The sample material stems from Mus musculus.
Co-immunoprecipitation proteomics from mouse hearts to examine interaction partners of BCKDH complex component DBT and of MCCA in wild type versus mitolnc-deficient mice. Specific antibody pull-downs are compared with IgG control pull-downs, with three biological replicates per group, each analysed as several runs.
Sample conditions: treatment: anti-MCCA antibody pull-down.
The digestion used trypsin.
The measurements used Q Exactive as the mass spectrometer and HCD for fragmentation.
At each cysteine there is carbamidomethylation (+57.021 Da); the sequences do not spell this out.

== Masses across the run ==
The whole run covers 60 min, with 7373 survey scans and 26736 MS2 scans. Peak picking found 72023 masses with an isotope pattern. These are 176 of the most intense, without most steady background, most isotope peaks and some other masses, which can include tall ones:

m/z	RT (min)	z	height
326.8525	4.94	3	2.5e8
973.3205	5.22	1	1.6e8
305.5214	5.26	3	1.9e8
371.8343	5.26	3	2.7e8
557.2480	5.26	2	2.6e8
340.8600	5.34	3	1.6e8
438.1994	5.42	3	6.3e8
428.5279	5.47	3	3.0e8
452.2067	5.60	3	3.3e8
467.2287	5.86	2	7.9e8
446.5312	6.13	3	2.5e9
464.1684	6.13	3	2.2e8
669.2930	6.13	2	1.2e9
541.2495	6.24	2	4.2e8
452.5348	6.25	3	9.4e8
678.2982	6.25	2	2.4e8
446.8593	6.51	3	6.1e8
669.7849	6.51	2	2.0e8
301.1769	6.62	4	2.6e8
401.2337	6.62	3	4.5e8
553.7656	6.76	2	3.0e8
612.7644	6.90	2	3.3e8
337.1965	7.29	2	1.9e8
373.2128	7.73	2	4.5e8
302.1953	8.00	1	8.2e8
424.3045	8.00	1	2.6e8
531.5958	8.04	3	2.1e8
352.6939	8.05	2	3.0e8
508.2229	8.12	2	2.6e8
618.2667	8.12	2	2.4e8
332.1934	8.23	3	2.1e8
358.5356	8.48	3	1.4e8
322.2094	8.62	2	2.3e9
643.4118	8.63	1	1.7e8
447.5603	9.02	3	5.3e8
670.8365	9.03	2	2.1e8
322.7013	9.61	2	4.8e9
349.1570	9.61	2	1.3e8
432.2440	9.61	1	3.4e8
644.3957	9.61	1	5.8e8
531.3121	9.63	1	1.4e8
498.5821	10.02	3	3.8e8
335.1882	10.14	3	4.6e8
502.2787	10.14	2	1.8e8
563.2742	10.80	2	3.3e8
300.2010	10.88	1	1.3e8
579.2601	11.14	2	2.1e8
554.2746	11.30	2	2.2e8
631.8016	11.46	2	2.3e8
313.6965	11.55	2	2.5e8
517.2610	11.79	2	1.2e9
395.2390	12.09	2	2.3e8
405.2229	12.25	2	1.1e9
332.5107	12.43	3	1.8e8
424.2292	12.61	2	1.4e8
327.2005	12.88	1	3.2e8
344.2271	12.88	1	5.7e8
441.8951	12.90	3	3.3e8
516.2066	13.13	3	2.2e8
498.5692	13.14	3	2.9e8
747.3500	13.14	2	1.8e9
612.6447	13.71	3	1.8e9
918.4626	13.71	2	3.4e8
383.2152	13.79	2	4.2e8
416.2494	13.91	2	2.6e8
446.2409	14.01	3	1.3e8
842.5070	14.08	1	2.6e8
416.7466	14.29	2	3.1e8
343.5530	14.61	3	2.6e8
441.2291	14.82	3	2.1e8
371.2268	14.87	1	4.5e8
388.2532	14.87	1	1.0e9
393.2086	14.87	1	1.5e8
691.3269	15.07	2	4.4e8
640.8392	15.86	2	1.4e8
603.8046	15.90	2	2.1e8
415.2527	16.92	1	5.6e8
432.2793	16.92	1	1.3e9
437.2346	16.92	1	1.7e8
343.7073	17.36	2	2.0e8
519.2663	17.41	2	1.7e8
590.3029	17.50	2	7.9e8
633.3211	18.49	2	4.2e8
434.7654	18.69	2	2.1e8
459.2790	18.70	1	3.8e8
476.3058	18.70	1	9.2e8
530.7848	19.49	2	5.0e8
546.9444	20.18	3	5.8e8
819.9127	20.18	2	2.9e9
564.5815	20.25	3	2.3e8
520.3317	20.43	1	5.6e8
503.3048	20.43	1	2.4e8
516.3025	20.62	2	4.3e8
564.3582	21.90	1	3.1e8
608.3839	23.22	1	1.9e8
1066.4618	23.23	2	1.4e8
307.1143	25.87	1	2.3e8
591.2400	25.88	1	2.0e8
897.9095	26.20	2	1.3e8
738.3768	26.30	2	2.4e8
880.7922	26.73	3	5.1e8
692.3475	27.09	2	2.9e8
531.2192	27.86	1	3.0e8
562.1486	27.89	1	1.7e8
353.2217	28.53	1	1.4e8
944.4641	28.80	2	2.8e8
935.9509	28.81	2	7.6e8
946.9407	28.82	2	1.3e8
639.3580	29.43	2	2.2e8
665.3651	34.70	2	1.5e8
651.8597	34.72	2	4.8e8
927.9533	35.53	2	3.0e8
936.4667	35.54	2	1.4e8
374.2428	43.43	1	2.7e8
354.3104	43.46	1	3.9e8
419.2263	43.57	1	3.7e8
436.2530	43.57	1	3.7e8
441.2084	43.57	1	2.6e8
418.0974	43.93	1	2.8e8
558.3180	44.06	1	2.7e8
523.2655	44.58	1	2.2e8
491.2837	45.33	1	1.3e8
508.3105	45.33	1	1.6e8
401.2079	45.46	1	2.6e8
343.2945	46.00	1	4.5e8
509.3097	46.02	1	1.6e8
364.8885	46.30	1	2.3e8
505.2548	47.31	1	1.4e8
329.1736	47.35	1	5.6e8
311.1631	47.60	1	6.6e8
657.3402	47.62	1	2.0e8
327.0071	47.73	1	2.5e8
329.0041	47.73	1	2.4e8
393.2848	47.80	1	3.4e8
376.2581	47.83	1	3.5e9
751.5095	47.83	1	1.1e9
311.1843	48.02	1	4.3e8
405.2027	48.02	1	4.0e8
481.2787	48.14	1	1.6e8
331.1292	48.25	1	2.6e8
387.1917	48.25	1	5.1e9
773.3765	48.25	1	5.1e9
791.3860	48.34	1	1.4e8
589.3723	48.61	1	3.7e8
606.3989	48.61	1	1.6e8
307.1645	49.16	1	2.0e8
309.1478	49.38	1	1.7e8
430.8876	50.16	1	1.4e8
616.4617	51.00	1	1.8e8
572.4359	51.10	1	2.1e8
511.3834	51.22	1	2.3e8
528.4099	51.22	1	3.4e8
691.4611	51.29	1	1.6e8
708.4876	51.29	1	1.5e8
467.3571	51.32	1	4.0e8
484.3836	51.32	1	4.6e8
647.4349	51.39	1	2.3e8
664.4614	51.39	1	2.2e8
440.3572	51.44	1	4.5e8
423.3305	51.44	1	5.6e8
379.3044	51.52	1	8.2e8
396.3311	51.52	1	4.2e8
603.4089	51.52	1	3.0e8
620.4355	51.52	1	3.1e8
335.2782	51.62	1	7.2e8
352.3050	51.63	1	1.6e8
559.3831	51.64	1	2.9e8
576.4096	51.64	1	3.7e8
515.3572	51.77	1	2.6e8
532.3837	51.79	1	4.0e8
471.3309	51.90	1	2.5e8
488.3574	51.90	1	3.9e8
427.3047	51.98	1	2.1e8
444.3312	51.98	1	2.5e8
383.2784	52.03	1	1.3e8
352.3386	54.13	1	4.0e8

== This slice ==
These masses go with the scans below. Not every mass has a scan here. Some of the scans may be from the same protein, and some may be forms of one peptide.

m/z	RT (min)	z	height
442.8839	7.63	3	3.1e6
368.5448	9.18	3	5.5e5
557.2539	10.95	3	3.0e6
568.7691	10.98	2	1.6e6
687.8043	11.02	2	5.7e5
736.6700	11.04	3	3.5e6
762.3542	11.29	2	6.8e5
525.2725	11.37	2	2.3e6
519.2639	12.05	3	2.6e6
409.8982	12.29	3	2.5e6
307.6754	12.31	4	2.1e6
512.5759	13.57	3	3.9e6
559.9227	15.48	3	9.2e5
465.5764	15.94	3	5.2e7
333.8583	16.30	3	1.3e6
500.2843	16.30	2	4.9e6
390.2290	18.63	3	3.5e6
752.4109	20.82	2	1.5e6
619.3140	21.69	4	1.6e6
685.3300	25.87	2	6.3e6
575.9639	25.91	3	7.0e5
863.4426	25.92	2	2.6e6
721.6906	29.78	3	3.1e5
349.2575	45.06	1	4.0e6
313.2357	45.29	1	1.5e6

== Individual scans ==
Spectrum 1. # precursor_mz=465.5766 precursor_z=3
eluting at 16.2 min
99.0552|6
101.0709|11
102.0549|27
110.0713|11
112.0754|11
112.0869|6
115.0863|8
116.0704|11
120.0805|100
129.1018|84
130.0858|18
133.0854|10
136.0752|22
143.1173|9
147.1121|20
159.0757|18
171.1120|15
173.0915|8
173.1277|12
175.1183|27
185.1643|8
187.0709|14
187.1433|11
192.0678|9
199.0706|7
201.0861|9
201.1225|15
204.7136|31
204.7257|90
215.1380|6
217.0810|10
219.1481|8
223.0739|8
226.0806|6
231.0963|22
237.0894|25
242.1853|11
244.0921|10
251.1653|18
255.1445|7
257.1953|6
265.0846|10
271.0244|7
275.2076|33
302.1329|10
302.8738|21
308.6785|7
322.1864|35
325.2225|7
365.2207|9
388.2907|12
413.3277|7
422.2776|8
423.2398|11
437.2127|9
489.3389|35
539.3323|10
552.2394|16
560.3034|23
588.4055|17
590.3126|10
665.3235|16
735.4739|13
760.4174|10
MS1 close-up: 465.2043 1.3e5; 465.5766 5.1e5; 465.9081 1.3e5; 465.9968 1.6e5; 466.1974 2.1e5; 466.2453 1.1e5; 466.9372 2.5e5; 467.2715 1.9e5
Possible identities: {"(+42.01)-TSAENDFVTIKK": "85%"}
From: Keratin, type II cytoskeletal 2 epidermal (Krt2, Q3TTY5) (or a close relative), a common contaminant
Peaks accounted for: 147.1121 [y(1)+] | 275.2076 [y(2)+] | 388.2907 [y(3)+] | 489.3389 [y(4)+] | 588.4055 [y(5)+] | 735.4739 [y(6)+] | 231.0963 [b(2)+] | 302.1329 [b(3)+] | 129.1018 [y(1)-H2O+] | 130.0858 [y(1)-NH3+] | 257.1953 [y(2)-H2O+] | 116.0704 [a(1)+] | 102.0549 [immonium E] | 120.0805 [immonium F]

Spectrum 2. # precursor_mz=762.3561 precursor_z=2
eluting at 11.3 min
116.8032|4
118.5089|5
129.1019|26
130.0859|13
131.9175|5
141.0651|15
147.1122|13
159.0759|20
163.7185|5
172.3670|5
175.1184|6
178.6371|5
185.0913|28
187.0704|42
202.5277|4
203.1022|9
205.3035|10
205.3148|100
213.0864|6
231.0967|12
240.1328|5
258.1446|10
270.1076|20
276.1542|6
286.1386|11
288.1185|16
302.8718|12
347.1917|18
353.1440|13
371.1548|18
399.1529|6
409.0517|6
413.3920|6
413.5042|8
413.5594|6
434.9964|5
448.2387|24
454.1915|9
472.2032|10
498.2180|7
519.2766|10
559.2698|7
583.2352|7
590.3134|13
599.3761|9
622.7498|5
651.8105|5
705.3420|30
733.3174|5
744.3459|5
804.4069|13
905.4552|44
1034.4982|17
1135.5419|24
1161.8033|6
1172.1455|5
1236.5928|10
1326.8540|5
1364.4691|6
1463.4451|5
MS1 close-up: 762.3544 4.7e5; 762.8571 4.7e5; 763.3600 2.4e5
Possible identities: {"GETTTETVDAATAEK": "75%"}
Peaks accounted for: 147.1122 [y(1)+] | 276.1542 [y(2)+] | 347.1917 [y(3)+] | 448.2387 [y(4)+] | 519.2766 [y(5)+] | 590.3134 [y(6)+] | 705.3420 [y(7)+] | 804.4069 [y(8)+] | 905.4552 [y(9)+] | 1034.4982 [y(10)+] | 1135.5419 [y(11)+] | 1236.5928 [y(12)+] | 187.0704 [b(2)+] | 288.1185 [b(3)+] | 129.1019 [y(1)-H2O+] | 130.0859 [y(1)-NH3+] | 258.1446 [y(2)-H2O+] | 559.2698 [y(11)-H2O++] | 270.1076 [b(3)-H2O+] | 371.1548 [b(4)-H2O+] | 472.2032 [b(5)-H2O+] | 159.0759 [a(2)+] | 185.0913 [internal-TT-H2O] | 203.1022 [internal-TT] | 213.0864 [internal-ET-H2O] | 231.0967 [internal-ET] | 286.1386 [internal-VDA]

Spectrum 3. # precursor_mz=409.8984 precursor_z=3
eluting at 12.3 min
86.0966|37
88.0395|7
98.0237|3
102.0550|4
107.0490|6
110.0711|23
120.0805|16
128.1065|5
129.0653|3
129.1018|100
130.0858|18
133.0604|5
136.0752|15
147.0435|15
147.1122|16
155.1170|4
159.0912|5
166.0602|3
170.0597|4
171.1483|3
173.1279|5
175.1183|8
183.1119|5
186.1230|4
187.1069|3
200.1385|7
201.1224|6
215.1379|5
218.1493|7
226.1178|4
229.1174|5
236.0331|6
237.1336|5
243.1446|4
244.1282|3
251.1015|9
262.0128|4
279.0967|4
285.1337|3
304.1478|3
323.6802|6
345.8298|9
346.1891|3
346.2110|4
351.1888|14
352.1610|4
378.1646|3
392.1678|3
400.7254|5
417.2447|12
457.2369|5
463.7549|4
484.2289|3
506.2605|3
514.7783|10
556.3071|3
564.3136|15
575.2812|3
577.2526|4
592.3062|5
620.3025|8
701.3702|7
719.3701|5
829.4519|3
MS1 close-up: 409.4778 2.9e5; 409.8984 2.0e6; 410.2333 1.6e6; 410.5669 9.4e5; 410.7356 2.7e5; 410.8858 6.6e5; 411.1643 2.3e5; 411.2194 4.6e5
Possible identities: {"AKLDVHFAGAAK": "99%"}
From: Filamin-C (Flnc, Q8VHX6)
Peaks accounted for: 147.1122 [y(1)+] | 218.1493 [y(2)+] | 346.2110 [y(4)+] | 417.2447 [y(5)+] | 564.3136 [y(6)+] | 701.3702 [y(7)+] | 351.1888 [y(7)++] | 400.7254 [y(8)++] | 514.7783 [y(10)++] | 200.1385 [b(2)+] | 129.1018 [y(1)-H2O+] | 130.0858 [y(1)-NH3+] | 201.1224 [y(2)-NH3+] | 506.2605 [y(10)-NH3++] | 183.1119 [b(2)-NH3+] | 352.1610 [internal-DVH] | 86.0966 [immonium L/I] | 88.0395 [immonium D] | 110.0711 [immonium H] | 120.0805 [immonium F]

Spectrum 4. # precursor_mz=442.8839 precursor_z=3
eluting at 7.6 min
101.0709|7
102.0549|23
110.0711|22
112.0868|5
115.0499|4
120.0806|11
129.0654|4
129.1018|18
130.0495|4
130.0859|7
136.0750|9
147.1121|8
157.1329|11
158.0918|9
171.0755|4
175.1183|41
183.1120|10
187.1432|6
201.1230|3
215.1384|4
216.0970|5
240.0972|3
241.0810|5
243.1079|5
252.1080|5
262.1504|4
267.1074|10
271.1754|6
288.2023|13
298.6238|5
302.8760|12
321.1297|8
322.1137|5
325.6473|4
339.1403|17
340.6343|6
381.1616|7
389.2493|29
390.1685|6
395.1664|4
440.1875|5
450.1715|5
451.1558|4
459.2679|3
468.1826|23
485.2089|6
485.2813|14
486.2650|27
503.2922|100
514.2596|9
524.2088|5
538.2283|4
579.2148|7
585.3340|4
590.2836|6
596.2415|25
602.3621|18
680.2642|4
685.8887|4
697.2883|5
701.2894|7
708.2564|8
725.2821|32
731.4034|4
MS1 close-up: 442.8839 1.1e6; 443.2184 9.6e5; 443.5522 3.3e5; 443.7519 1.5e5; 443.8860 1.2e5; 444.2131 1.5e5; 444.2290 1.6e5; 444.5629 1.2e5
Possible identities: {"SNHEQEVNTLR": "99%"}
Peaks accounted for: 175.1183 [y(1)+] | 288.2023 [y(2)+] | 389.2493 [y(3)+] | 503.2922 [y(4)+] | 602.3621 [y(5)+] | 731.4034 [y(6)+] | 339.1403 [b(3)+] | 468.1826 [b(4)+] | 596.2415 [b(5)+] | 298.6238 [b(5)++] | 725.2821 [b(6)+] | 158.0918 [y(1)-NH3+] | 271.1754 [y(2)-NH3+] | 485.2813 [y(4)-H2O+] | 486.2650 [y(4)-NH3+] | 585.3340 [y(5)-NH3+] | 321.1297 [b(3)-H2O+] | 322.1137 [b(3)-NH3+] | 450.1715 [b(4)-H2O+] | 451.1558 [b(4)-NH3+] | 579.2148 [b(5)-NH3+] | 708.2564 [b(6)-NH3+] | 440.1875 [a(4)+] | 697.2883 [a(6)+] | 187.1432 [internal-TL-CO] | 215.1384 [internal-TL] | 216.0970 [internal-NT] | 252.1080 [internal-NH] | 267.1074 [internal-HE] | 395.1664 [internal-HEQ] | 524.2088 [internal-HEQE] | 101.0709 [immonium Q] | 102.0549 [immonium E] | 110.0711 [immonium H] | 112.0868 [immonium R-NH3]

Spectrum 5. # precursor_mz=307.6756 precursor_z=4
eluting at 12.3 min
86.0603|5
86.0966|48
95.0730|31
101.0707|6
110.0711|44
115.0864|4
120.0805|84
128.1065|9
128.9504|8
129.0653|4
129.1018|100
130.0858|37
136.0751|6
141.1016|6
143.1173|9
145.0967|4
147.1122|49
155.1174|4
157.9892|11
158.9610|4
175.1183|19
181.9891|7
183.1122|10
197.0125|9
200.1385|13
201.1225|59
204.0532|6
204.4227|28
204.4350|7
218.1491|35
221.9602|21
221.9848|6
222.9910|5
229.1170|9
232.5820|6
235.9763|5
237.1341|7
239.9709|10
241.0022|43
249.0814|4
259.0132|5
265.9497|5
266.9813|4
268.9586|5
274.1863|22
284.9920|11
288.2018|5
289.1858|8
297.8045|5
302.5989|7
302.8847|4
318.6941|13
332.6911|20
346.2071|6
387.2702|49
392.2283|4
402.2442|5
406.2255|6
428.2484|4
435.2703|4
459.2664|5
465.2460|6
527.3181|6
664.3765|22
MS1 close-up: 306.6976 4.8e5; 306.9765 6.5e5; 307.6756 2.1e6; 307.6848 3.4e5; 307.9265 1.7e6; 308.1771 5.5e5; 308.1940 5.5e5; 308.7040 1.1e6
Same neutral mass as scan 3, in a different charge state and at about the same time. Recurring here: that scan's b(2)+, y(1)+, y(2)+ and y(4)+.
Possible identities: {"AKLDVHFAGAAK": "99%"}
From: Filamin-C (Flnc, Q8VHX6)
Peaks accounted for: 147.1122 [y(1)+] | 218.1491 [y(2)+] | 289.1858 [y(3)+] | 145.0967 [y(3)++] | 346.2071 [y(4)+] | 200.1385 [b(2)+] | 428.2484 [b(4)+] | 527.3181 [b(5)+] | 664.3765 [b(6)+] | 332.6911 [b(6)++] | 406.2255 [b(7)++] | 129.1018 [y(1)-H2O+] | 130.0858 [y(1)-NH3+] | 201.1225 [y(2)-NH3+] | 183.1122 [b(2)-NH3+] | 101.0707 [internal-AG-CO] | 129.0653 [internal-AG] | 229.1170 [internal-LD] | 237.1341 [internal-VH] | 465.2460 [internal-LDVH] | 86.0966 [immonium L/I] | 110.0711 [immonium H] | 120.0805 [immonium F]

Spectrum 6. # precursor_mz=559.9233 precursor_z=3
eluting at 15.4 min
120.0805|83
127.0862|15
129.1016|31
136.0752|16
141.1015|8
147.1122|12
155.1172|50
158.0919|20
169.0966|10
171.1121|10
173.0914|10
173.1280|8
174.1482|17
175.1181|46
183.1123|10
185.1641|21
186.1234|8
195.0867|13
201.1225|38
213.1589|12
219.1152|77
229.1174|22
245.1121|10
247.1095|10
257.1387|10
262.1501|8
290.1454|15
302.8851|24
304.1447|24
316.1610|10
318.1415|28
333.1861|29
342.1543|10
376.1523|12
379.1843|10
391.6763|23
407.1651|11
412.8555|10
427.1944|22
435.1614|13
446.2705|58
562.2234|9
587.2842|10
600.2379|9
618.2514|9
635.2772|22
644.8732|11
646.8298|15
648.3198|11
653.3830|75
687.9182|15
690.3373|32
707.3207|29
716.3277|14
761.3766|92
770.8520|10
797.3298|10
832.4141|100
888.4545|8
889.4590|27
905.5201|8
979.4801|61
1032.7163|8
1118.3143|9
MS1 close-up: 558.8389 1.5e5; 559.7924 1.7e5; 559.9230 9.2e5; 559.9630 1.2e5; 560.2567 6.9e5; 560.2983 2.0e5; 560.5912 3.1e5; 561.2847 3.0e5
Possible identities: {"M(+15.99)VEEGHFAAEDIASR": "99%"}
From: Spectrin alpha chain, erythrocytic 1 (Spta1, P08032)
Peaks accounted for: 175.1181 [y(1)+] | 262.1501 [y(2)+] | 333.1861 [y(3)+] | 446.2705 [y(4)+] | 690.3373 [y(6)+] | 761.3766 [y(7)+] | 832.4141 [y(8)+] | 979.4801 [y(9)+] | 587.2842 [y(11)++] | 716.3277 [y(13)++] | 247.1095 [b(2)+] | 376.1523 [b(3)+] | 158.0919 [y(1)-NH3+] | 316.1610 [y(3)-NH3+] | 707.3207 [y(13)-H2O++] | 183.1123 [b(2)-CH4SO+] | 635.2772 [b(6)-CH4SO+] | 219.1152 [a(2)+] | 195.0867 [internal-GH] | 201.1225 [internal-VE-CO] | 229.1174 [internal-VE] | 342.1543 [internal-GHF] | 120.0805 [immonium F]

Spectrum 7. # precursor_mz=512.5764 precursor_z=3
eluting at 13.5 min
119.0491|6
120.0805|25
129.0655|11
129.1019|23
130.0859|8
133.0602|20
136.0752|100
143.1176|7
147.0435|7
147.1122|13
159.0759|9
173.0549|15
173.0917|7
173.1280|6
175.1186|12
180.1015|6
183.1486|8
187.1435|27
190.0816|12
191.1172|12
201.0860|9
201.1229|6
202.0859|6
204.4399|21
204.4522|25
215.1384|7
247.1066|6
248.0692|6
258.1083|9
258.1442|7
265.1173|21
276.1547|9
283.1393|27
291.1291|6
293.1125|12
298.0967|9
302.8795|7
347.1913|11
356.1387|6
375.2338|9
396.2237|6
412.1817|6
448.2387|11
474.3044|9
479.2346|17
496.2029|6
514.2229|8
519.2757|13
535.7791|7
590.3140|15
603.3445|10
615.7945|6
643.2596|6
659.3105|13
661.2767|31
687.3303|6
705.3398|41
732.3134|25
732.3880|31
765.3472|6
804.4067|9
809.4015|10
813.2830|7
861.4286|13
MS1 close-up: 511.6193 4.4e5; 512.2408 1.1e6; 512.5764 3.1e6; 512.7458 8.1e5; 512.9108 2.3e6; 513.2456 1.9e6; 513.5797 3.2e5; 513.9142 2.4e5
Possible identities: {"(+42.01)-GETTTEAVDAATAEK": "80%"}
From: Immunoglobulin G-binding protein G (spg, P06654, Streptococcus sp.), a common contaminant, if the peptide is right
Peaks accounted for: 147.1122 [y(1)+] | 276.1547 [y(2)+] | 347.1913 [y(3)+] | 448.2387 [y(4)+] | 519.2757 [y(5)+] | 590.3140 [y(6)+] | 705.3398 [y(7)+] | 804.4067 [y(8)+] | 129.1019 [y(1)-H2O+] | 130.0859 [y(1)-NH3+] | 258.1442 [y(2)-H2O+] | 687.3303 [y(7)-H2O+] | 643.2596 [b(6)-H2O+] | 201.0860 [a(2)+] | 258.1083 [internal-DAA]

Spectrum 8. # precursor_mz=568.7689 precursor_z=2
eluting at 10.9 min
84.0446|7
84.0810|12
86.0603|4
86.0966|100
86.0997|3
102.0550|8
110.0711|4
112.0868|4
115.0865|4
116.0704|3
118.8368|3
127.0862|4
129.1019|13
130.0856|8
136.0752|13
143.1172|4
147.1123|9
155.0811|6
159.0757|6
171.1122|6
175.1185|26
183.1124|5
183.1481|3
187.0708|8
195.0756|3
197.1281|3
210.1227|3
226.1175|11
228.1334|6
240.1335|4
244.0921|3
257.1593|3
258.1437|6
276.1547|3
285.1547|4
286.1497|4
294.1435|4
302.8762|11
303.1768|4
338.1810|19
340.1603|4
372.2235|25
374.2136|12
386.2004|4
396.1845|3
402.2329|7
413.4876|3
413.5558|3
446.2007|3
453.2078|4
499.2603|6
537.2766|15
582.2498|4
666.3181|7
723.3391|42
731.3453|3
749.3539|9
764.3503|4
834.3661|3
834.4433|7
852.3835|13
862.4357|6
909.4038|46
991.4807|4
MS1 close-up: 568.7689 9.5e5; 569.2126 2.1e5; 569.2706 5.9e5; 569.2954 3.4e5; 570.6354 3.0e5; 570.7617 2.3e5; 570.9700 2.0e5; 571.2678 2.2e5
Possible identities: {"GGLGEGEYAQR": "99%"}
From: Striated muscle-specific serine/threonine-protein kinase (Speg, Q62407)
Peaks accounted for: 175.1185 [y(1)+] | 303.1768 [y(2)+] | 374.2136 [y(3)+] | 537.2766 [y(4)+] | 666.3181 [y(5)+] | 723.3391 [y(6)+] | 852.3835 [y(7)+] | 909.4038 [y(8)+] | 228.1334 [b(3)+] | 285.1547 [b(4)+] | 834.3661 [b(9)+] | 286.1497 [y(2)-NH3+] | 446.2007 [y(8)-H2O++] | 210.1227 [b(3)-H2O+] | 396.1845 [b(5)-H2O+] | 453.2078 [b(6)-H2O+] | 582.2498 [b(7)-H2O+] | 257.1593 [a(4)+] | 143.1172 [internal-GL-CO] | 159.0757 [internal-GE-CO] | 171.1122 [internal-GL] | 187.0708 [internal-GE] | 244.0921 [internal-GEG] | 84.0446 [immonium E-H2O] | 86.0966 [immonium L/I] | 102.0550 [immonium E] | 112.0868 [immonium R-NH3] | 136.0752 [immonium Y]

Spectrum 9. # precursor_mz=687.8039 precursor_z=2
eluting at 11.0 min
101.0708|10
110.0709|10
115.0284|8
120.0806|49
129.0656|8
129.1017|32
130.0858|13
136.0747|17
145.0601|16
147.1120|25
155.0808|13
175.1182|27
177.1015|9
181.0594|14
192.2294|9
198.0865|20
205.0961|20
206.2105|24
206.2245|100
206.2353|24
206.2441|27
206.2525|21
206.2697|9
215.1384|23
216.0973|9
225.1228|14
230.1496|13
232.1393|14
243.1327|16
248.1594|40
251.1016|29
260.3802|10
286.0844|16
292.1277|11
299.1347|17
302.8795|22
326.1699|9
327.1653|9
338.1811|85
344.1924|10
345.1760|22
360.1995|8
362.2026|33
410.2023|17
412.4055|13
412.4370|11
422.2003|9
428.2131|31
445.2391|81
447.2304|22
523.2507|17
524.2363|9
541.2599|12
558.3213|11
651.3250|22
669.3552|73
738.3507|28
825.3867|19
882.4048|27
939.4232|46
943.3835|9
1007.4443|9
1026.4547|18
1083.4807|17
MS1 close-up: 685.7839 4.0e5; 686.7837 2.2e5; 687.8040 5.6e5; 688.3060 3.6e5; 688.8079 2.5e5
Possible identities: {"FGSGSGGSSGFSQGR": "99%"}
From: Hornerin (Hrnr, Q8VHD8), a common contaminant
Peaks accounted for: 175.1182 [y(1)+] | 232.1393 [y(2)+] | 360.1995 [y(3)+] | 447.2304 [y(4)+] | 651.3250 [y(6)+] | 738.3507 [y(7)+] | 825.3867 [y(8)+] | 882.4048 [y(9)+] | 939.4232 [y(10)+] | 1026.4547 [y(11)+] | 1083.4807 [y(12)+] | 205.0961 [b(2)+] | 292.1277 [b(3)+] | 177.1015 [a(2)+] | 101.0708 [immonium Q] | 120.0806 [immonium F]

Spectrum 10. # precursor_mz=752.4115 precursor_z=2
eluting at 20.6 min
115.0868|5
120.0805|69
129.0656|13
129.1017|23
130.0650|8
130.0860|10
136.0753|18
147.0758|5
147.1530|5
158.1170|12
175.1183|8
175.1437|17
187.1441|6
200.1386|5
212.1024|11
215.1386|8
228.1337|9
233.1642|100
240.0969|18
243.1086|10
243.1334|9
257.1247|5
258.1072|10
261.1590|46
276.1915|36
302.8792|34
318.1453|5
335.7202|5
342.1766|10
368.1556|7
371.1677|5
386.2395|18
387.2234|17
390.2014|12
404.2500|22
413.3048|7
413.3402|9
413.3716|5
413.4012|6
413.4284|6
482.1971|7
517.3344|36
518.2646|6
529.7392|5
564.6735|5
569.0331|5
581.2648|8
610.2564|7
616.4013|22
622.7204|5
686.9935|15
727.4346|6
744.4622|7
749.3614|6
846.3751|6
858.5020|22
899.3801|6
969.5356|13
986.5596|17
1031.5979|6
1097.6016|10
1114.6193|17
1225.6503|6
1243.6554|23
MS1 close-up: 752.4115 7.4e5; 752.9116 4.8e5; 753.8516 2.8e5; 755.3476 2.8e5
Possible identities: {"FLEQQNQVLRTK": "90%"}
From: Keratin, type II cytoskeletal 2 epidermal (Krt2, Q3TTY5) (or a close relative), a common contaminant
Peaks accounted for: 404.2500 [y(3)+] | 517.3344 [y(4)+] | 616.4013 [y(5)+] | 744.4622 [y(6)+] | 858.5020 [y(7)+] | 986.5596 [y(8)+] | 1114.6193 [y(9)+] | 1243.6554 [y(10)+] | 261.1590 [b(2)+] | 390.2014 [b(3)+] | 129.1017 [y(1)-H2O+] | 130.0860 [y(1)-NH3+] | 386.2395 [y(3)-H2O+] | 387.2234 [y(3)-NH3+] | 727.4346 [y(6)-NH3+] | 969.5356 [y(8)-NH3+] | 1097.6016 [y(9)-NH3+] | 1225.6503 [y(10)-H2O+] | 233.1642 [a(2)+] | 240.0969 [internal-EQ-H2O] | 258.1072 [internal-EQ] | 120.0805 [immonium F]

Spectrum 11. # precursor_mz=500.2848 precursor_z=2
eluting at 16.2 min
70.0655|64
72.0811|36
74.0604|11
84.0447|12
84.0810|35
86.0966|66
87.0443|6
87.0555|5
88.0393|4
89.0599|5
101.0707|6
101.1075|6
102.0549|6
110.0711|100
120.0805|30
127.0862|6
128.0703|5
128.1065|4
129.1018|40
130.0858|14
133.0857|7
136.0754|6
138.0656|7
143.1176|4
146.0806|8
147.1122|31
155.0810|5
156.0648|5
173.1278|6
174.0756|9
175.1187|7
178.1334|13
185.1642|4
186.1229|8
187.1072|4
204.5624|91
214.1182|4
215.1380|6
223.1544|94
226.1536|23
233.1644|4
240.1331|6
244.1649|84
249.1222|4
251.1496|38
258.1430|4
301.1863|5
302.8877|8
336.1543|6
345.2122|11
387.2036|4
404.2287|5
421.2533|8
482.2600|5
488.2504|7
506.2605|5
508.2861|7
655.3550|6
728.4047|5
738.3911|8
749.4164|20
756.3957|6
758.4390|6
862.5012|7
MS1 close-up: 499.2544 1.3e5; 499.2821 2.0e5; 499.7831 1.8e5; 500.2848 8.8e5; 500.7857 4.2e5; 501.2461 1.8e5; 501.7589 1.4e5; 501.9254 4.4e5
Possible identities: {"HIGISFTPK": "99%"}
From: Filamin-C (Flnc, Q8VHX6)
Peaks accounted for: 147.1122 [y(1)+] | 244.1649 [y(2)+] | 345.2122 [y(3)+] | 749.4164 [y(7)+] | 862.5012 [y(8)+] | 251.1496 [b(2)+] | 421.2533 [b(4)+] | 508.2861 [b(5)+] | 655.3550 [b(6)+] | 756.3957 [b(7)+] | 129.1018 [y(1)-H2O+] | 130.0858 [y(1)-NH3+] | 226.1536 [y(2)-H2O+] | 738.3911 [b(7)-H2O+] | 223.1544 [a(2)+] | 728.4047 [a(7)+] | 240.1331 [internal-GIS-H2O] | 249.1222 [internal-FT] | 258.1430 [internal-GIS] | 336.1543 [internal-SFT] | 70.0655 [immonium P] | 74.0604 [immonium T] | 84.0810 [immonium K-NH3] | 86.0966 [immonium L/I] | 101.1075 [immonium K] | 110.0711 [immonium H] | 120.0805 [immonium F]

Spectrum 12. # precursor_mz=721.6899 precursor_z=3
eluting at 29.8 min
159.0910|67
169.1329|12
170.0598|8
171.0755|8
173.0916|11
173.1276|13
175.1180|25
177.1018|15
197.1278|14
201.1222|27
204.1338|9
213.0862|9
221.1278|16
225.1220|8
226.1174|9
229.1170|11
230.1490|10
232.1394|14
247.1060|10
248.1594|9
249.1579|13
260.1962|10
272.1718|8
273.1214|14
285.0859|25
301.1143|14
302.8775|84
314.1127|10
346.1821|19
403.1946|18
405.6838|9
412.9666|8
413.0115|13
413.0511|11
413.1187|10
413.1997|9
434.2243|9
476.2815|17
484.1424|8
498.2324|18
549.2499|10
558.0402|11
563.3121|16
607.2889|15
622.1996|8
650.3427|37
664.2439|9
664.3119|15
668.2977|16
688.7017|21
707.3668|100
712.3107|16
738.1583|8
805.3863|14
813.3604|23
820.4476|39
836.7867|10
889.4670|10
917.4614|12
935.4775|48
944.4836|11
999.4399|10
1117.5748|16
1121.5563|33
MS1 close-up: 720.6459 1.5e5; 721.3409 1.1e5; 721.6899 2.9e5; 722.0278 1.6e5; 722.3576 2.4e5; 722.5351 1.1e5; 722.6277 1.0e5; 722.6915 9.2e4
Possible identities: {"TAQDLETSPVWDLGSSSLTR": "90%"}
From: Protein transport protein Sec16A (Sec16a, E9QAT4)
Peaks accounted for: 175.1180 [y(1)+] | 476.2815 [y(4)+] | 563.3121 [y(5)+] | 650.3427 [y(6)+] | 707.3668 [y(7)+] | 820.4476 [y(8)+] | 935.4775 [y(9)+] | 1121.5563 [y(10)+] | 173.0916 [b(2)+] | 917.4614 [y(9)-H2O+] | 498.2324 [internal-PVWD] | 159.0910 [immonium W]

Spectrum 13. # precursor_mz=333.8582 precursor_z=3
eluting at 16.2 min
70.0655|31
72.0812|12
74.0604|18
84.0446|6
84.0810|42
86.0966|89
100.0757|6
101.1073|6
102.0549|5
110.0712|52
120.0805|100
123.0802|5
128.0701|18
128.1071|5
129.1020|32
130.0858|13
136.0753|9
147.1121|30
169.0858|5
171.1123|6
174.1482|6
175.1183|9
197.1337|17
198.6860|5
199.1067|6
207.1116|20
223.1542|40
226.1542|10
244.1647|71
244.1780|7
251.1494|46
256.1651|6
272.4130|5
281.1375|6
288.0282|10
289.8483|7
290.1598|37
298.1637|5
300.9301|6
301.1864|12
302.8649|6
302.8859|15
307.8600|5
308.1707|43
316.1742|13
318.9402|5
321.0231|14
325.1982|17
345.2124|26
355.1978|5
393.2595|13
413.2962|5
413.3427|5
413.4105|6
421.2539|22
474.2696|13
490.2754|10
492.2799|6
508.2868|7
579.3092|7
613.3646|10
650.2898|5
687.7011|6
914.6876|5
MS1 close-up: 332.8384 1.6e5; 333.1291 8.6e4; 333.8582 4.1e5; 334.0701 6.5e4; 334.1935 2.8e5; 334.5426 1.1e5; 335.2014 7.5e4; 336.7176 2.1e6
Same neutral mass as scan 11, at another charge and at about the same time. Recurring here: scan 11's b(2)+, b(4)+, b(5)+, y(1)+, y(2)+ and y(3)+.
Possible identities: {"HIGISFTPK": "99%"}
From: Filamin-C (Flnc, Q8VHX6)
Peaks accounted for: 147.1121 [y(1)+] | 74.0604 [y(1)++] | 244.1647 [y(2)+] | 345.2124 [y(3)+] | 492.2799 [y(4)+] | 579.3092 [y(5)+] | 290.1598 [y(5)++] | 251.1494 [b(2)+] | 308.1707 [b(3)+] | 421.2539 [b(4)+] | 508.2868 [b(5)+] | 129.1020 [y(1)-H2O+] | 130.0858 [y(1)-NH3+] | 226.1542 [y(2)-H2O+] | 474.2696 [y(4)-H2O+] | 490.2754 [b(5)-H2O+] | 223.1542 [a(2)+] | 393.2595 [a(4)+] | 171.1123 [internal-IG] | 199.1067 [internal-TP] | 70.0655 [immonium P] | 84.0810 [immonium K-NH3] | 86.0966 [immonium L/I] | 101.1073 [immonium K] | 110.0712 [immonium H] | 120.0805 [immonium F]

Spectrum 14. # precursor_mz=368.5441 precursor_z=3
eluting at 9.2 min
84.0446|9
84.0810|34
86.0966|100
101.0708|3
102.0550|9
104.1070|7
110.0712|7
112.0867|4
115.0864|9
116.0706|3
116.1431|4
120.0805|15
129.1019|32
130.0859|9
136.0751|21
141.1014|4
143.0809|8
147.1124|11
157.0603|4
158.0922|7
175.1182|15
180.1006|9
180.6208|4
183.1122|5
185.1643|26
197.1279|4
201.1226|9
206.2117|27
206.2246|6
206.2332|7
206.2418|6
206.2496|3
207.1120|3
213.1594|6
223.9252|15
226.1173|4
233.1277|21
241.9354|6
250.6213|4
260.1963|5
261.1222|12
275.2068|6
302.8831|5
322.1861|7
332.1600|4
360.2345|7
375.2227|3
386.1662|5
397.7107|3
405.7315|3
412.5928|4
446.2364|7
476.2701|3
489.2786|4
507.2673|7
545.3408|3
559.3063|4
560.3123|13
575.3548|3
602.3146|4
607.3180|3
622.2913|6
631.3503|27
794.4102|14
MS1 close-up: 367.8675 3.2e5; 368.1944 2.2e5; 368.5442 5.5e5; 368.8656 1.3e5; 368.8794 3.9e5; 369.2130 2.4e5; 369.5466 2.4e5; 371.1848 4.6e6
Possible identities: {"IVPYAAEGKR": "99%"}
From: Striated muscle-specific serine/threonine-protein kinase (Speg, Q62407)
Peaks accounted for: 175.1182 [y(1)+] | 360.2345 [y(3)+] | 180.6208 [y(3)++] | 489.2786 [y(4)+] | 560.3123 [y(5)+] | 631.3503 [y(6)+] | 794.4102 [y(7)+] | 397.7107 [y(7)++] | 446.2364 [y(8)++] | 213.1594 [b(2)+] | 158.0922 [y(1)-NH3+] | 185.1643 [a(2)+] | 332.1600 [internal-PYA] | 84.0446 [immonium E-H2O] | 84.0810 [immonium K-NH3] | 86.0966 [immonium L/I] | 102.0550 [immonium E] | 112.0867 [immonium R-NH3] | 136.0751 [immonium Y]

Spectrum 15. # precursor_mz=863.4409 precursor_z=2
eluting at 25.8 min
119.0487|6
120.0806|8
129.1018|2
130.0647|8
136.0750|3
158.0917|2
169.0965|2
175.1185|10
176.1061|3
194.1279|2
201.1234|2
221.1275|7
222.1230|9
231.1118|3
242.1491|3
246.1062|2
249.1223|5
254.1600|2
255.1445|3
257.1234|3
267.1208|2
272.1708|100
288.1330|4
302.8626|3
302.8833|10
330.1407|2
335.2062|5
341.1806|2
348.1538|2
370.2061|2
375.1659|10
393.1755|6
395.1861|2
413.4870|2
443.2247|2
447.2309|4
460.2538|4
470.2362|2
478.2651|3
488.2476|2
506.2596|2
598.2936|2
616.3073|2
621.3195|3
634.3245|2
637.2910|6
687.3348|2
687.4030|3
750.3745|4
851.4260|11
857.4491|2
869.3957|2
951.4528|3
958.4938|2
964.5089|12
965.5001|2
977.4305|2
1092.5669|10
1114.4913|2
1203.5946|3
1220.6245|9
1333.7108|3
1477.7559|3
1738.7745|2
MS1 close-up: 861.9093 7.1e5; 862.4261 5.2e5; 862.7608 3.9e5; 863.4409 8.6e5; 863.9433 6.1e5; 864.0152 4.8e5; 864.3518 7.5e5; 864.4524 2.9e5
Possible identities: {"FTGSIQQLTIYSDPR": "99%"}
From: Collagen alpha-1(XV) chain (Col15a1, O35206)
Peaks accounted for: 175.1185 [y(1)+] | 272.1708 [y(2)+] | 637.2910 [y(5)+] | 750.3745 [y(6)+] | 851.4260 [y(7)+] | 964.5089 [y(8)+] | 1092.5669 [y(9)+] | 1220.6245 [y(10)+] | 1333.7108 [y(11)+] | 1477.7559 [y(13)+] | 249.1223 [b(2)+] | 393.1755 [b(4)+] | 506.2596 [b(5)+] | 634.3245 [b(6)+] | 158.0917 [y(1)-NH3+] | 254.1600 [y(2)-H2O+] | 255.1445 [y(2)-NH3+] | 1203.5946 [y(10)-NH3+] | 231.1118 [b(2)-H2O+] | 288.1330 [b(3)-H2O+] | 375.1659 [b(4)-H2O+] | 488.2476 [b(5)-H2O+] | 616.3073 [b(6)-H2O+] | 857.4491 [b(8)-H2O+] | 958.4938 [b(9)-H2O+] | 221.1275 [a(2)+] | 478.2651 [a(5)+] | 201.1234 [internal-SI] | 242.1491 [internal-IQ] | 246.1062 [internal-TGS] | 257.1234 [internal-QQ] | 370.2061 [internal-IQQ] | 120.0806 [immonium F] | 136.0750 [immonium Y]

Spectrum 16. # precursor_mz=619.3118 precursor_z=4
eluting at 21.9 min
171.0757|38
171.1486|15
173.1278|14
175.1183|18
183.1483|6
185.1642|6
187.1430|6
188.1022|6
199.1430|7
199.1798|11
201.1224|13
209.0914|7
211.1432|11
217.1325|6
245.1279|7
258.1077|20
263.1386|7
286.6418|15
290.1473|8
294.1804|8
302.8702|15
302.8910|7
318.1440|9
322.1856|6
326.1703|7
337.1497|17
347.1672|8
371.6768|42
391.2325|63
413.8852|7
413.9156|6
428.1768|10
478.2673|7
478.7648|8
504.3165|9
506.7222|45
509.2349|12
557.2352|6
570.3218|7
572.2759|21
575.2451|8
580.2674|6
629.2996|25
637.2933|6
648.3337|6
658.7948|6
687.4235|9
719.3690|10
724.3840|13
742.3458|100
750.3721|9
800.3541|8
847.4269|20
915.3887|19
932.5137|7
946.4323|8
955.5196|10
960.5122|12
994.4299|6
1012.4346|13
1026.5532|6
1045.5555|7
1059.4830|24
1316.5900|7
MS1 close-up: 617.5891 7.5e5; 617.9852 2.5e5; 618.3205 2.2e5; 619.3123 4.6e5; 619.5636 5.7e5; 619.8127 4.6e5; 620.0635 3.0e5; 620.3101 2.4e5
Possible identities: {"VVPLP(+15.99)GPP(+15.99)GAAGLP(+15.99)GSP(+15.99)GFP(+15.99)GPQGDR": "30%"}
From: Collagen alpha-1(IV) chain (Col4a1, P02463), if the peptide is right
Peaks accounted for: 175.1183 [y(1)+] | 290.1473 [y(2)+] | 347.1672 [y(3)+] | 572.2759 [y(5)+] | 286.6418 [y(5)++] | 629.2996 [y(6)+] | 742.3458 [y(7)+] | 371.6768 [y(7)++] | 946.4323 [y(9)+] | 1059.4830 [y(10)+] | 1316.5900 [y(13)+] | 658.7948 [y(13)++] | 199.1430 [b(2)+] | 1045.5555 [b(12)+] | 504.3165 [b(5)-H2O+] | 171.1486 [a(2)+] | 258.1077 [internal-P(+15.99)GS] | 318.1440 [internal-P(+15.99)GF] | 428.1768 [internal-P(+15.99)GSP(+15.99)G] | 478.2673 [internal-PLP(+15.99)GP] | 509.2349 [internal-P(+15.99)GPP(+15.99)GA] | 575.2451 [internal-P(+15.99)GSP(+15.99)GF]

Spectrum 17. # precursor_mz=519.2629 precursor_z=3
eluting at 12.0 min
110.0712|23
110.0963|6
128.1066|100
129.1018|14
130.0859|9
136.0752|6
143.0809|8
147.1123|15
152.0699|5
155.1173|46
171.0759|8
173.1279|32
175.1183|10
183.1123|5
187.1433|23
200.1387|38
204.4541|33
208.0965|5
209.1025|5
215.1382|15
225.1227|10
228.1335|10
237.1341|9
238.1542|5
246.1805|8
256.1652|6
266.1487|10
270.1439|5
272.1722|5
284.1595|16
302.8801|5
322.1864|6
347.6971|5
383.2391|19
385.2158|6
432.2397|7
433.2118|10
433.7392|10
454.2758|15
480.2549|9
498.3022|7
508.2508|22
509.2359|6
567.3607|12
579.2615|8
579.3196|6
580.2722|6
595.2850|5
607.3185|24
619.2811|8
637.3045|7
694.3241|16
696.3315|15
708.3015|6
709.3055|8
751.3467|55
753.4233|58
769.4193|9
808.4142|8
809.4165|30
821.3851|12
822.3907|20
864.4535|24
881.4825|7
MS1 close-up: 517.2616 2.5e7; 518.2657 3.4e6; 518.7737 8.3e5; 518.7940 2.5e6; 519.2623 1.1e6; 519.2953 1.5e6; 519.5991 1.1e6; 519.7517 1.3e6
Possible identities: not identified

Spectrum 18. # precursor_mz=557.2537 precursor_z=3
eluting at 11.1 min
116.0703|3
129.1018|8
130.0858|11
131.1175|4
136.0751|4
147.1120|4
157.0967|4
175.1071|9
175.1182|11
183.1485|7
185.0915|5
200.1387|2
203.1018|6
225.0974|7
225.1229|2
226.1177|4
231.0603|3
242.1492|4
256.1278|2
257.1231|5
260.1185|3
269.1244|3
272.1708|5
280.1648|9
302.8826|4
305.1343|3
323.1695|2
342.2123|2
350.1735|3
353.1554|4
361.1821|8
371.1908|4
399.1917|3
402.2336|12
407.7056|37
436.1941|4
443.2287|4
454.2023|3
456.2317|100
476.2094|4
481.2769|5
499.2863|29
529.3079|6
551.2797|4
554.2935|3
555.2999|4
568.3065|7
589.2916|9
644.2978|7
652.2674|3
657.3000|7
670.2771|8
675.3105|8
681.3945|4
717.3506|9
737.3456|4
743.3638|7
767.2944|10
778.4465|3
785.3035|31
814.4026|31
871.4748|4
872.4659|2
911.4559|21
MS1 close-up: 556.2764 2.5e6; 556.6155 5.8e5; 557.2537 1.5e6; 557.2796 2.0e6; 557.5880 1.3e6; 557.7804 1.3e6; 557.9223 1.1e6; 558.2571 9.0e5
Possible identities: {"HSQTTDDP(+15.99)LCPPGTK": "60%", "HSQTTDDPLCP(+15.99)PGTK": "10%"}
Same sequence; the site is what is uncertain.
From: Collagen alpha-1(IV) chain (Col4a1, P02463), if the peptide is right
Peaks accounted for (best match): 147.1120 [y(1)+] | 402.2336 [y(4)+] | 499.2863 [y(5)+] | 443.2287 [y(8)++] | 225.0974 [b(2)+] | 353.1554 [b(3)+] | 454.2023 [b(4)+] | 670.2771 [b(6)+] | 785.3035 [b(7)+] | 129.1018 [y(1)-H2O+] | 130.0858 [y(1)-NH3+] | 116.0703 [y(2)-NH3++] | 481.2769 [y(5)-H2O+] | 436.1941 [b(4)-H2O+] | 269.1244 [b(5)-H2O++] | 652.2674 [b(6)-H2O+] | 767.2944 [b(7)-H2O+] | 256.1278 [internal-PGT]

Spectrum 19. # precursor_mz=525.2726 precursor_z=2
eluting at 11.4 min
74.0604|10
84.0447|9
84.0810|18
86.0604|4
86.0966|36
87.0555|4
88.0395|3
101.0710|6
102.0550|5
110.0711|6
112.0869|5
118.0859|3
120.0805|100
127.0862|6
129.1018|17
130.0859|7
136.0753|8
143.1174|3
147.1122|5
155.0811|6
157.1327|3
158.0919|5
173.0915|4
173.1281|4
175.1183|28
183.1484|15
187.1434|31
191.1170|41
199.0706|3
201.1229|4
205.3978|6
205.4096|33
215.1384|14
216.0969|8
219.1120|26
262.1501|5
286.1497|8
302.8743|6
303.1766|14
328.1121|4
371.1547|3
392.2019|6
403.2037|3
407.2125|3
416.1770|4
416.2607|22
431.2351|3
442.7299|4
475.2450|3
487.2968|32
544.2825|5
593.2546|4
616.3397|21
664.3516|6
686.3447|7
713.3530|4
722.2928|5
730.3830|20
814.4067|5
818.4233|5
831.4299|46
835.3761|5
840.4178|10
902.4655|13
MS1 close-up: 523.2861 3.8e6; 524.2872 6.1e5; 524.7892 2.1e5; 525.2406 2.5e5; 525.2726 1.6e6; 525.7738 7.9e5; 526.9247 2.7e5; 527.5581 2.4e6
Possible identities: {"FATNEAIQR": "99%"}
From: Protein transport protein Sec16A (Sec16a, E9QAT4)
Peaks accounted for: 175.1183 [y(1)+] | 303.1766 [y(2)+] | 416.2607 [y(3)+] | 487.2968 [y(4)+] | 616.3397 [y(5)+] | 730.3830 [y(6)+] | 831.4299 [y(7)+] | 902.4655 [y(8)+] | 219.1120 [b(2)+] | 158.0919 [y(1)-NH3+] | 286.1497 [y(2)-NH3+] | 713.3530 [y(6)-NH3+] | 814.4067 [y(7)-NH3+] | 407.2125 [y(7)-H2O++] | 442.7299 [y(8)-H2O++] | 191.1170 [a(2)+] | 155.0811 [internal-AT-H2O] | 173.0915 [internal-AT] | 216.0969 [internal-TN] | 416.1770 [internal-ATNE] | 74.0604 [immonium T] | 84.0447 [immonium E-H2O] | 86.0966 [immonium L/I] | 87.0555 [immonium N] | 101.0710 [immonium Q] | 102.0550 [immonium E] | 112.0869 [immonium R-NH3] | 120.0805 [immonium F]

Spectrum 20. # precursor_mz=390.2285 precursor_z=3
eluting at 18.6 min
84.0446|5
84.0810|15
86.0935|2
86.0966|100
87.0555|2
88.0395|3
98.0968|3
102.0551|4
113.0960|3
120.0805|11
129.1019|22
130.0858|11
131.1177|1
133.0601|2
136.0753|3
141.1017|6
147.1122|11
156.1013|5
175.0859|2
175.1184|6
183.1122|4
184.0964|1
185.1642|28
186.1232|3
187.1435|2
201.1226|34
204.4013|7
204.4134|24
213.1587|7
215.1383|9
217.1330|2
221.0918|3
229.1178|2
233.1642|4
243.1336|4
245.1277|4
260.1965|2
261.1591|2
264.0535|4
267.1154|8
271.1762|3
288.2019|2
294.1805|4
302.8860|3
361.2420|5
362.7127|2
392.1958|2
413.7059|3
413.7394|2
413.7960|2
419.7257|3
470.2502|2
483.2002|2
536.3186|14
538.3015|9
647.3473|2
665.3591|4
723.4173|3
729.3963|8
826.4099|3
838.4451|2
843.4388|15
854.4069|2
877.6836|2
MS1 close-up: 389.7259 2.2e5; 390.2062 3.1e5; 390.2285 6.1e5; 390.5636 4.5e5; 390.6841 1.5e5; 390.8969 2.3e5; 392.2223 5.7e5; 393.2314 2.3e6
Possible identities: unidentified

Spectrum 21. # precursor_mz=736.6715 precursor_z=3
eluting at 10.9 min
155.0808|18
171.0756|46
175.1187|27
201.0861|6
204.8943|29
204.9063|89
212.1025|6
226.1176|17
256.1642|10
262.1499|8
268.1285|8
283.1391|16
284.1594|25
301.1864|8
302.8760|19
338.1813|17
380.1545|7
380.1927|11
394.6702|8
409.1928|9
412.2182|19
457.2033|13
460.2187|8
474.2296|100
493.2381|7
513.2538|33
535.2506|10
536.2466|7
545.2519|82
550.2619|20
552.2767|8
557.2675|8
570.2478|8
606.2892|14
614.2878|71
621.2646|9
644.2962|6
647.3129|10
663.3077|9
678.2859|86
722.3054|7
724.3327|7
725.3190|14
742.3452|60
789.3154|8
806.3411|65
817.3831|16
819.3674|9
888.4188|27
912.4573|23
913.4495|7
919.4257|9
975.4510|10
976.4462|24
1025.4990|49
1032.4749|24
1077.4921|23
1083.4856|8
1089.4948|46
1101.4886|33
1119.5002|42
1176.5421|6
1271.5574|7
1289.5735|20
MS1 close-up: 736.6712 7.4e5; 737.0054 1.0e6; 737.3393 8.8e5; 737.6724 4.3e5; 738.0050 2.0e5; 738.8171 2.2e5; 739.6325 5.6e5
Possible identities: {"GPAGPP(+15.99)GPP(+15.99)GASGSP(+15.99)GLQGM(+15.99)P(+15.99)GER": "65%"}
From: Collagen alpha-1(III) chain (Col3a1, P08121), if the peptide is right
Peaks accounted for: 175.1187 [y(1)+] | 474.2296 [y(4)+] | 621.2646 [y(5)+] | 678.2859 [y(6)+] | 806.3411 [y(7)+] | 919.4257 [y(8)+] | 460.2187 [y(8)++] | 976.4462 [y(9)+] | 1089.4948 [y(10)+] | 545.2519 [y(10)++] | 1176.5421 [y(11)+] | 155.0808 [b(2)+] | 226.1176 [b(3)+] | 283.1391 [b(4)+] | 380.1927 [b(5)+] | 493.2381 [b(6)+] | 550.2619 [b(7)+] | 647.3129 [b(8)+] | 817.3831 [b(10)+] | 888.4188 [b(11)+] | 975.4510 [b(12)+] | 1032.4749 [b(13)+] | 1119.5002 [b(14)+] | 1289.5735 [b(16)+] | 457.2033 [y(4)-NH3+] | 557.2675 [y(5)-CH4SO+] | 614.2878 [y(6)-CH4SO+] | 789.3154 [y(7)-NH3+] | 394.6702 [y(7)-H2O++] | 912.4573 [y(9)-CH4SO+] | 1025.4990 [y(10)-CH4SO+] | 513.2538 [y(10)-CH4SO++] | 536.2466 [y(10)-H2O++] | 742.3452 [b(9)-H2O+] | 1101.4886 [b(14)-H2O+] | 1271.5574 [b(16)-H2O+] | 171.0756 [internal-P(+15.99)G] | 201.0861 [internal-SP(+15.99)] | 268.1285 [internal-GPP(+15.99)] | 284.1594 [internal-P(+15.99)GL] | 412.2182 [internal-P(+15.99)GLQ] | 535.2506 [internal-PP(+15.99)GPP(+15.99)G]

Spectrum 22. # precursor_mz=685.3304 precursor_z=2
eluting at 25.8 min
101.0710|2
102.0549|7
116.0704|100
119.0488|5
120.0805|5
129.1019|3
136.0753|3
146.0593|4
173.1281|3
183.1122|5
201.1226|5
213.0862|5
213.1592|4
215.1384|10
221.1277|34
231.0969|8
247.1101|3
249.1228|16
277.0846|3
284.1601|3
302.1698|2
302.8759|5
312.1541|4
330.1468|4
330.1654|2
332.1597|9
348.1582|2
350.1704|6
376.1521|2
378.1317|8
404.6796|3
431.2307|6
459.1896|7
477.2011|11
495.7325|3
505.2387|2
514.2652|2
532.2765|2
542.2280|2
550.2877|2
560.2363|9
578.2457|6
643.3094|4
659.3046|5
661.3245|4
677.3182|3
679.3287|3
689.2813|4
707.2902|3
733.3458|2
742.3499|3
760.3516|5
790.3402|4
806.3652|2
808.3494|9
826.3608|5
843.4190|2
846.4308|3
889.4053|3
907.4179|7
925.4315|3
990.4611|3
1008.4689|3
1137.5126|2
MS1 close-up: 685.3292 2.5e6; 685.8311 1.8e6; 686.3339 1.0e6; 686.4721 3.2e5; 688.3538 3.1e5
Possible identities: {"TFTVTEM(+15.99)VTEVP": "99%"}
From: Immunoglobulin G-binding protein G (spg, P06654, Streptococcus sp.), a common contaminant
Peaks accounted for: 116.0704 [y(1)+] | 215.1384 [y(2)+] | 249.1228 [b(2)+] | 350.1704 [b(3)+] | 550.2877 [b(5)+] | 679.3287 [b(6)+] | 826.3608 [b(7)+] | 925.4315 [b(8)+] | 332.1597 [b(3)-H2O+] | 431.2307 [b(4)-H2O+] | 532.2765 [b(5)-H2O+] | 661.3245 [b(6)-H2O+] | 808.3494 [b(7)-H2O+] | 907.4179 [b(8)-H2O+] | 1008.4689 [b(9)-H2O+] | 1137.5126 [b(10)-H2O+] | 221.1277 [a(2)+] | 173.1281 [internal-TV-CO] | 183.1122 [internal-TV-H2O] | 201.1226 [internal-TV] | 213.0862 [internal-TE-H2O] | 231.0969 [internal-TE] | 247.1101 [internal-M(+15.99)V] | 277.0846 [internal-EM(+15.99)] | 284.1601 [internal-TVT-H2O] | 302.1698 [internal-TVT] | 312.1541 [internal-VTE-H2O] | 330.1468 [internal-M(+15.99)VT-H2O] | 330.1654 [internal-VTE] | 348.1582 [internal-M(+15.99)VT] | 376.1521 [internal-EM(+15.99)V] | 378.1317 [internal-TEM(+15.99)] | 477.2011 [internal-VTEM(+15.99)] | 102.0549 [immonium E] | 120.0805 [immonium F]

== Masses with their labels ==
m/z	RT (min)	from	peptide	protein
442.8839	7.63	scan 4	SNHEQEVNTLR	-
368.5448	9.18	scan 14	IVPYAAEGKR	Speg
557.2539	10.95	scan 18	HSQTTDDP(+15.99)LCPPGTK (uncertain)	Col4a1, if the peptide is right
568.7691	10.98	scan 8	GGLGEGEYAQR	Speg
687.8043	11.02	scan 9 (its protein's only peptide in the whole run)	FGSGSGGSSGFSQGR	Hrnr, a contaminant (rests on one peptide)
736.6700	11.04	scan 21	GPAGPP(+15.99)GPP(+15.99)GASGSP(+15.99)GLQGM(+15.99)P(+15.99)GER (uncertain)	Col3a1, if the peptide is right
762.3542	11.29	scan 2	GETTTETVDAATAEK (uncertain)	-
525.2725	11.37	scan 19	FATNEAIQR	Sec16a
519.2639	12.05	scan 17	unknown	-
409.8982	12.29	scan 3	AKLDVHFAGAAK	Flnc
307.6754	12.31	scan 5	AKLDVHFAGAAK	Flnc
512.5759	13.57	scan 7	(+42.01)-GETTTEAVDAATAEK (uncertain)	spg of Streptococcus sp., a contaminant, if the peptide is right
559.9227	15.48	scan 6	M(+15.99)VEEGHFAAEDIASR	Spta1
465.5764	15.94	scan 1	(+42.01)-TSAENDFVTIKK	Krt2 (or a close relative), a contaminant
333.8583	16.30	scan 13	HIGISFTPK	Flnc
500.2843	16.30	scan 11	HIGISFTPK	Flnc
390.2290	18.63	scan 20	unknown	-
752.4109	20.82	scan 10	FLEQQNQVLRTK	Krt2 (or a close relative), a contaminant
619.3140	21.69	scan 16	VVPLP(+15.99)GPP(+15.99)GAAGLP(+15.99)GSP(+15.99)GFP(+15.99)GPQGDR (only a guess)	Col4a1, if the peptide is right
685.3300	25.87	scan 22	TFTVTEM(+15.99)VTEVP	spg of Streptococcus sp., a contaminant
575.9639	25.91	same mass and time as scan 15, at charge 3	FTGSIQQLTIYSDPR	Col15a1
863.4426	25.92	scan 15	FTGSIQQLTIYSDPR	Col15a1
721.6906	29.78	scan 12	TAQDLETSPVWDLGSSSLTR	Sec16a
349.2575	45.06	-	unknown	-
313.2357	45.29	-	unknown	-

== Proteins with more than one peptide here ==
- Scans 1 and 10: 2 peptides of Keratin, type II cytoskeletal 2 epidermal (Krt2, Q3TTY5), a common contaminant. These scans cover residues 219-230 and 297-308 of its 707 residues.
- Scans 3, 5, 11 and 13: 2 peptides of Filamin-C (Flnc, Q8VHX6). These scans cover residues 901-912 and 2001-2009 of its 2726 residues.
- Scans 8 and 14: 2 peptides of Striated muscle-specific serine/threonine-protein kinase (Speg, Q62407). These scans cover residues 2061-2071 and 2991-3000 of its 3262 residues.
- Scans 12 and 19: 2 peptides of Protein transport protein Sec16A (Sec16a, E9QAT4). These scans cover residues 1789-1797 and 2079-2098 of its 2357 residues.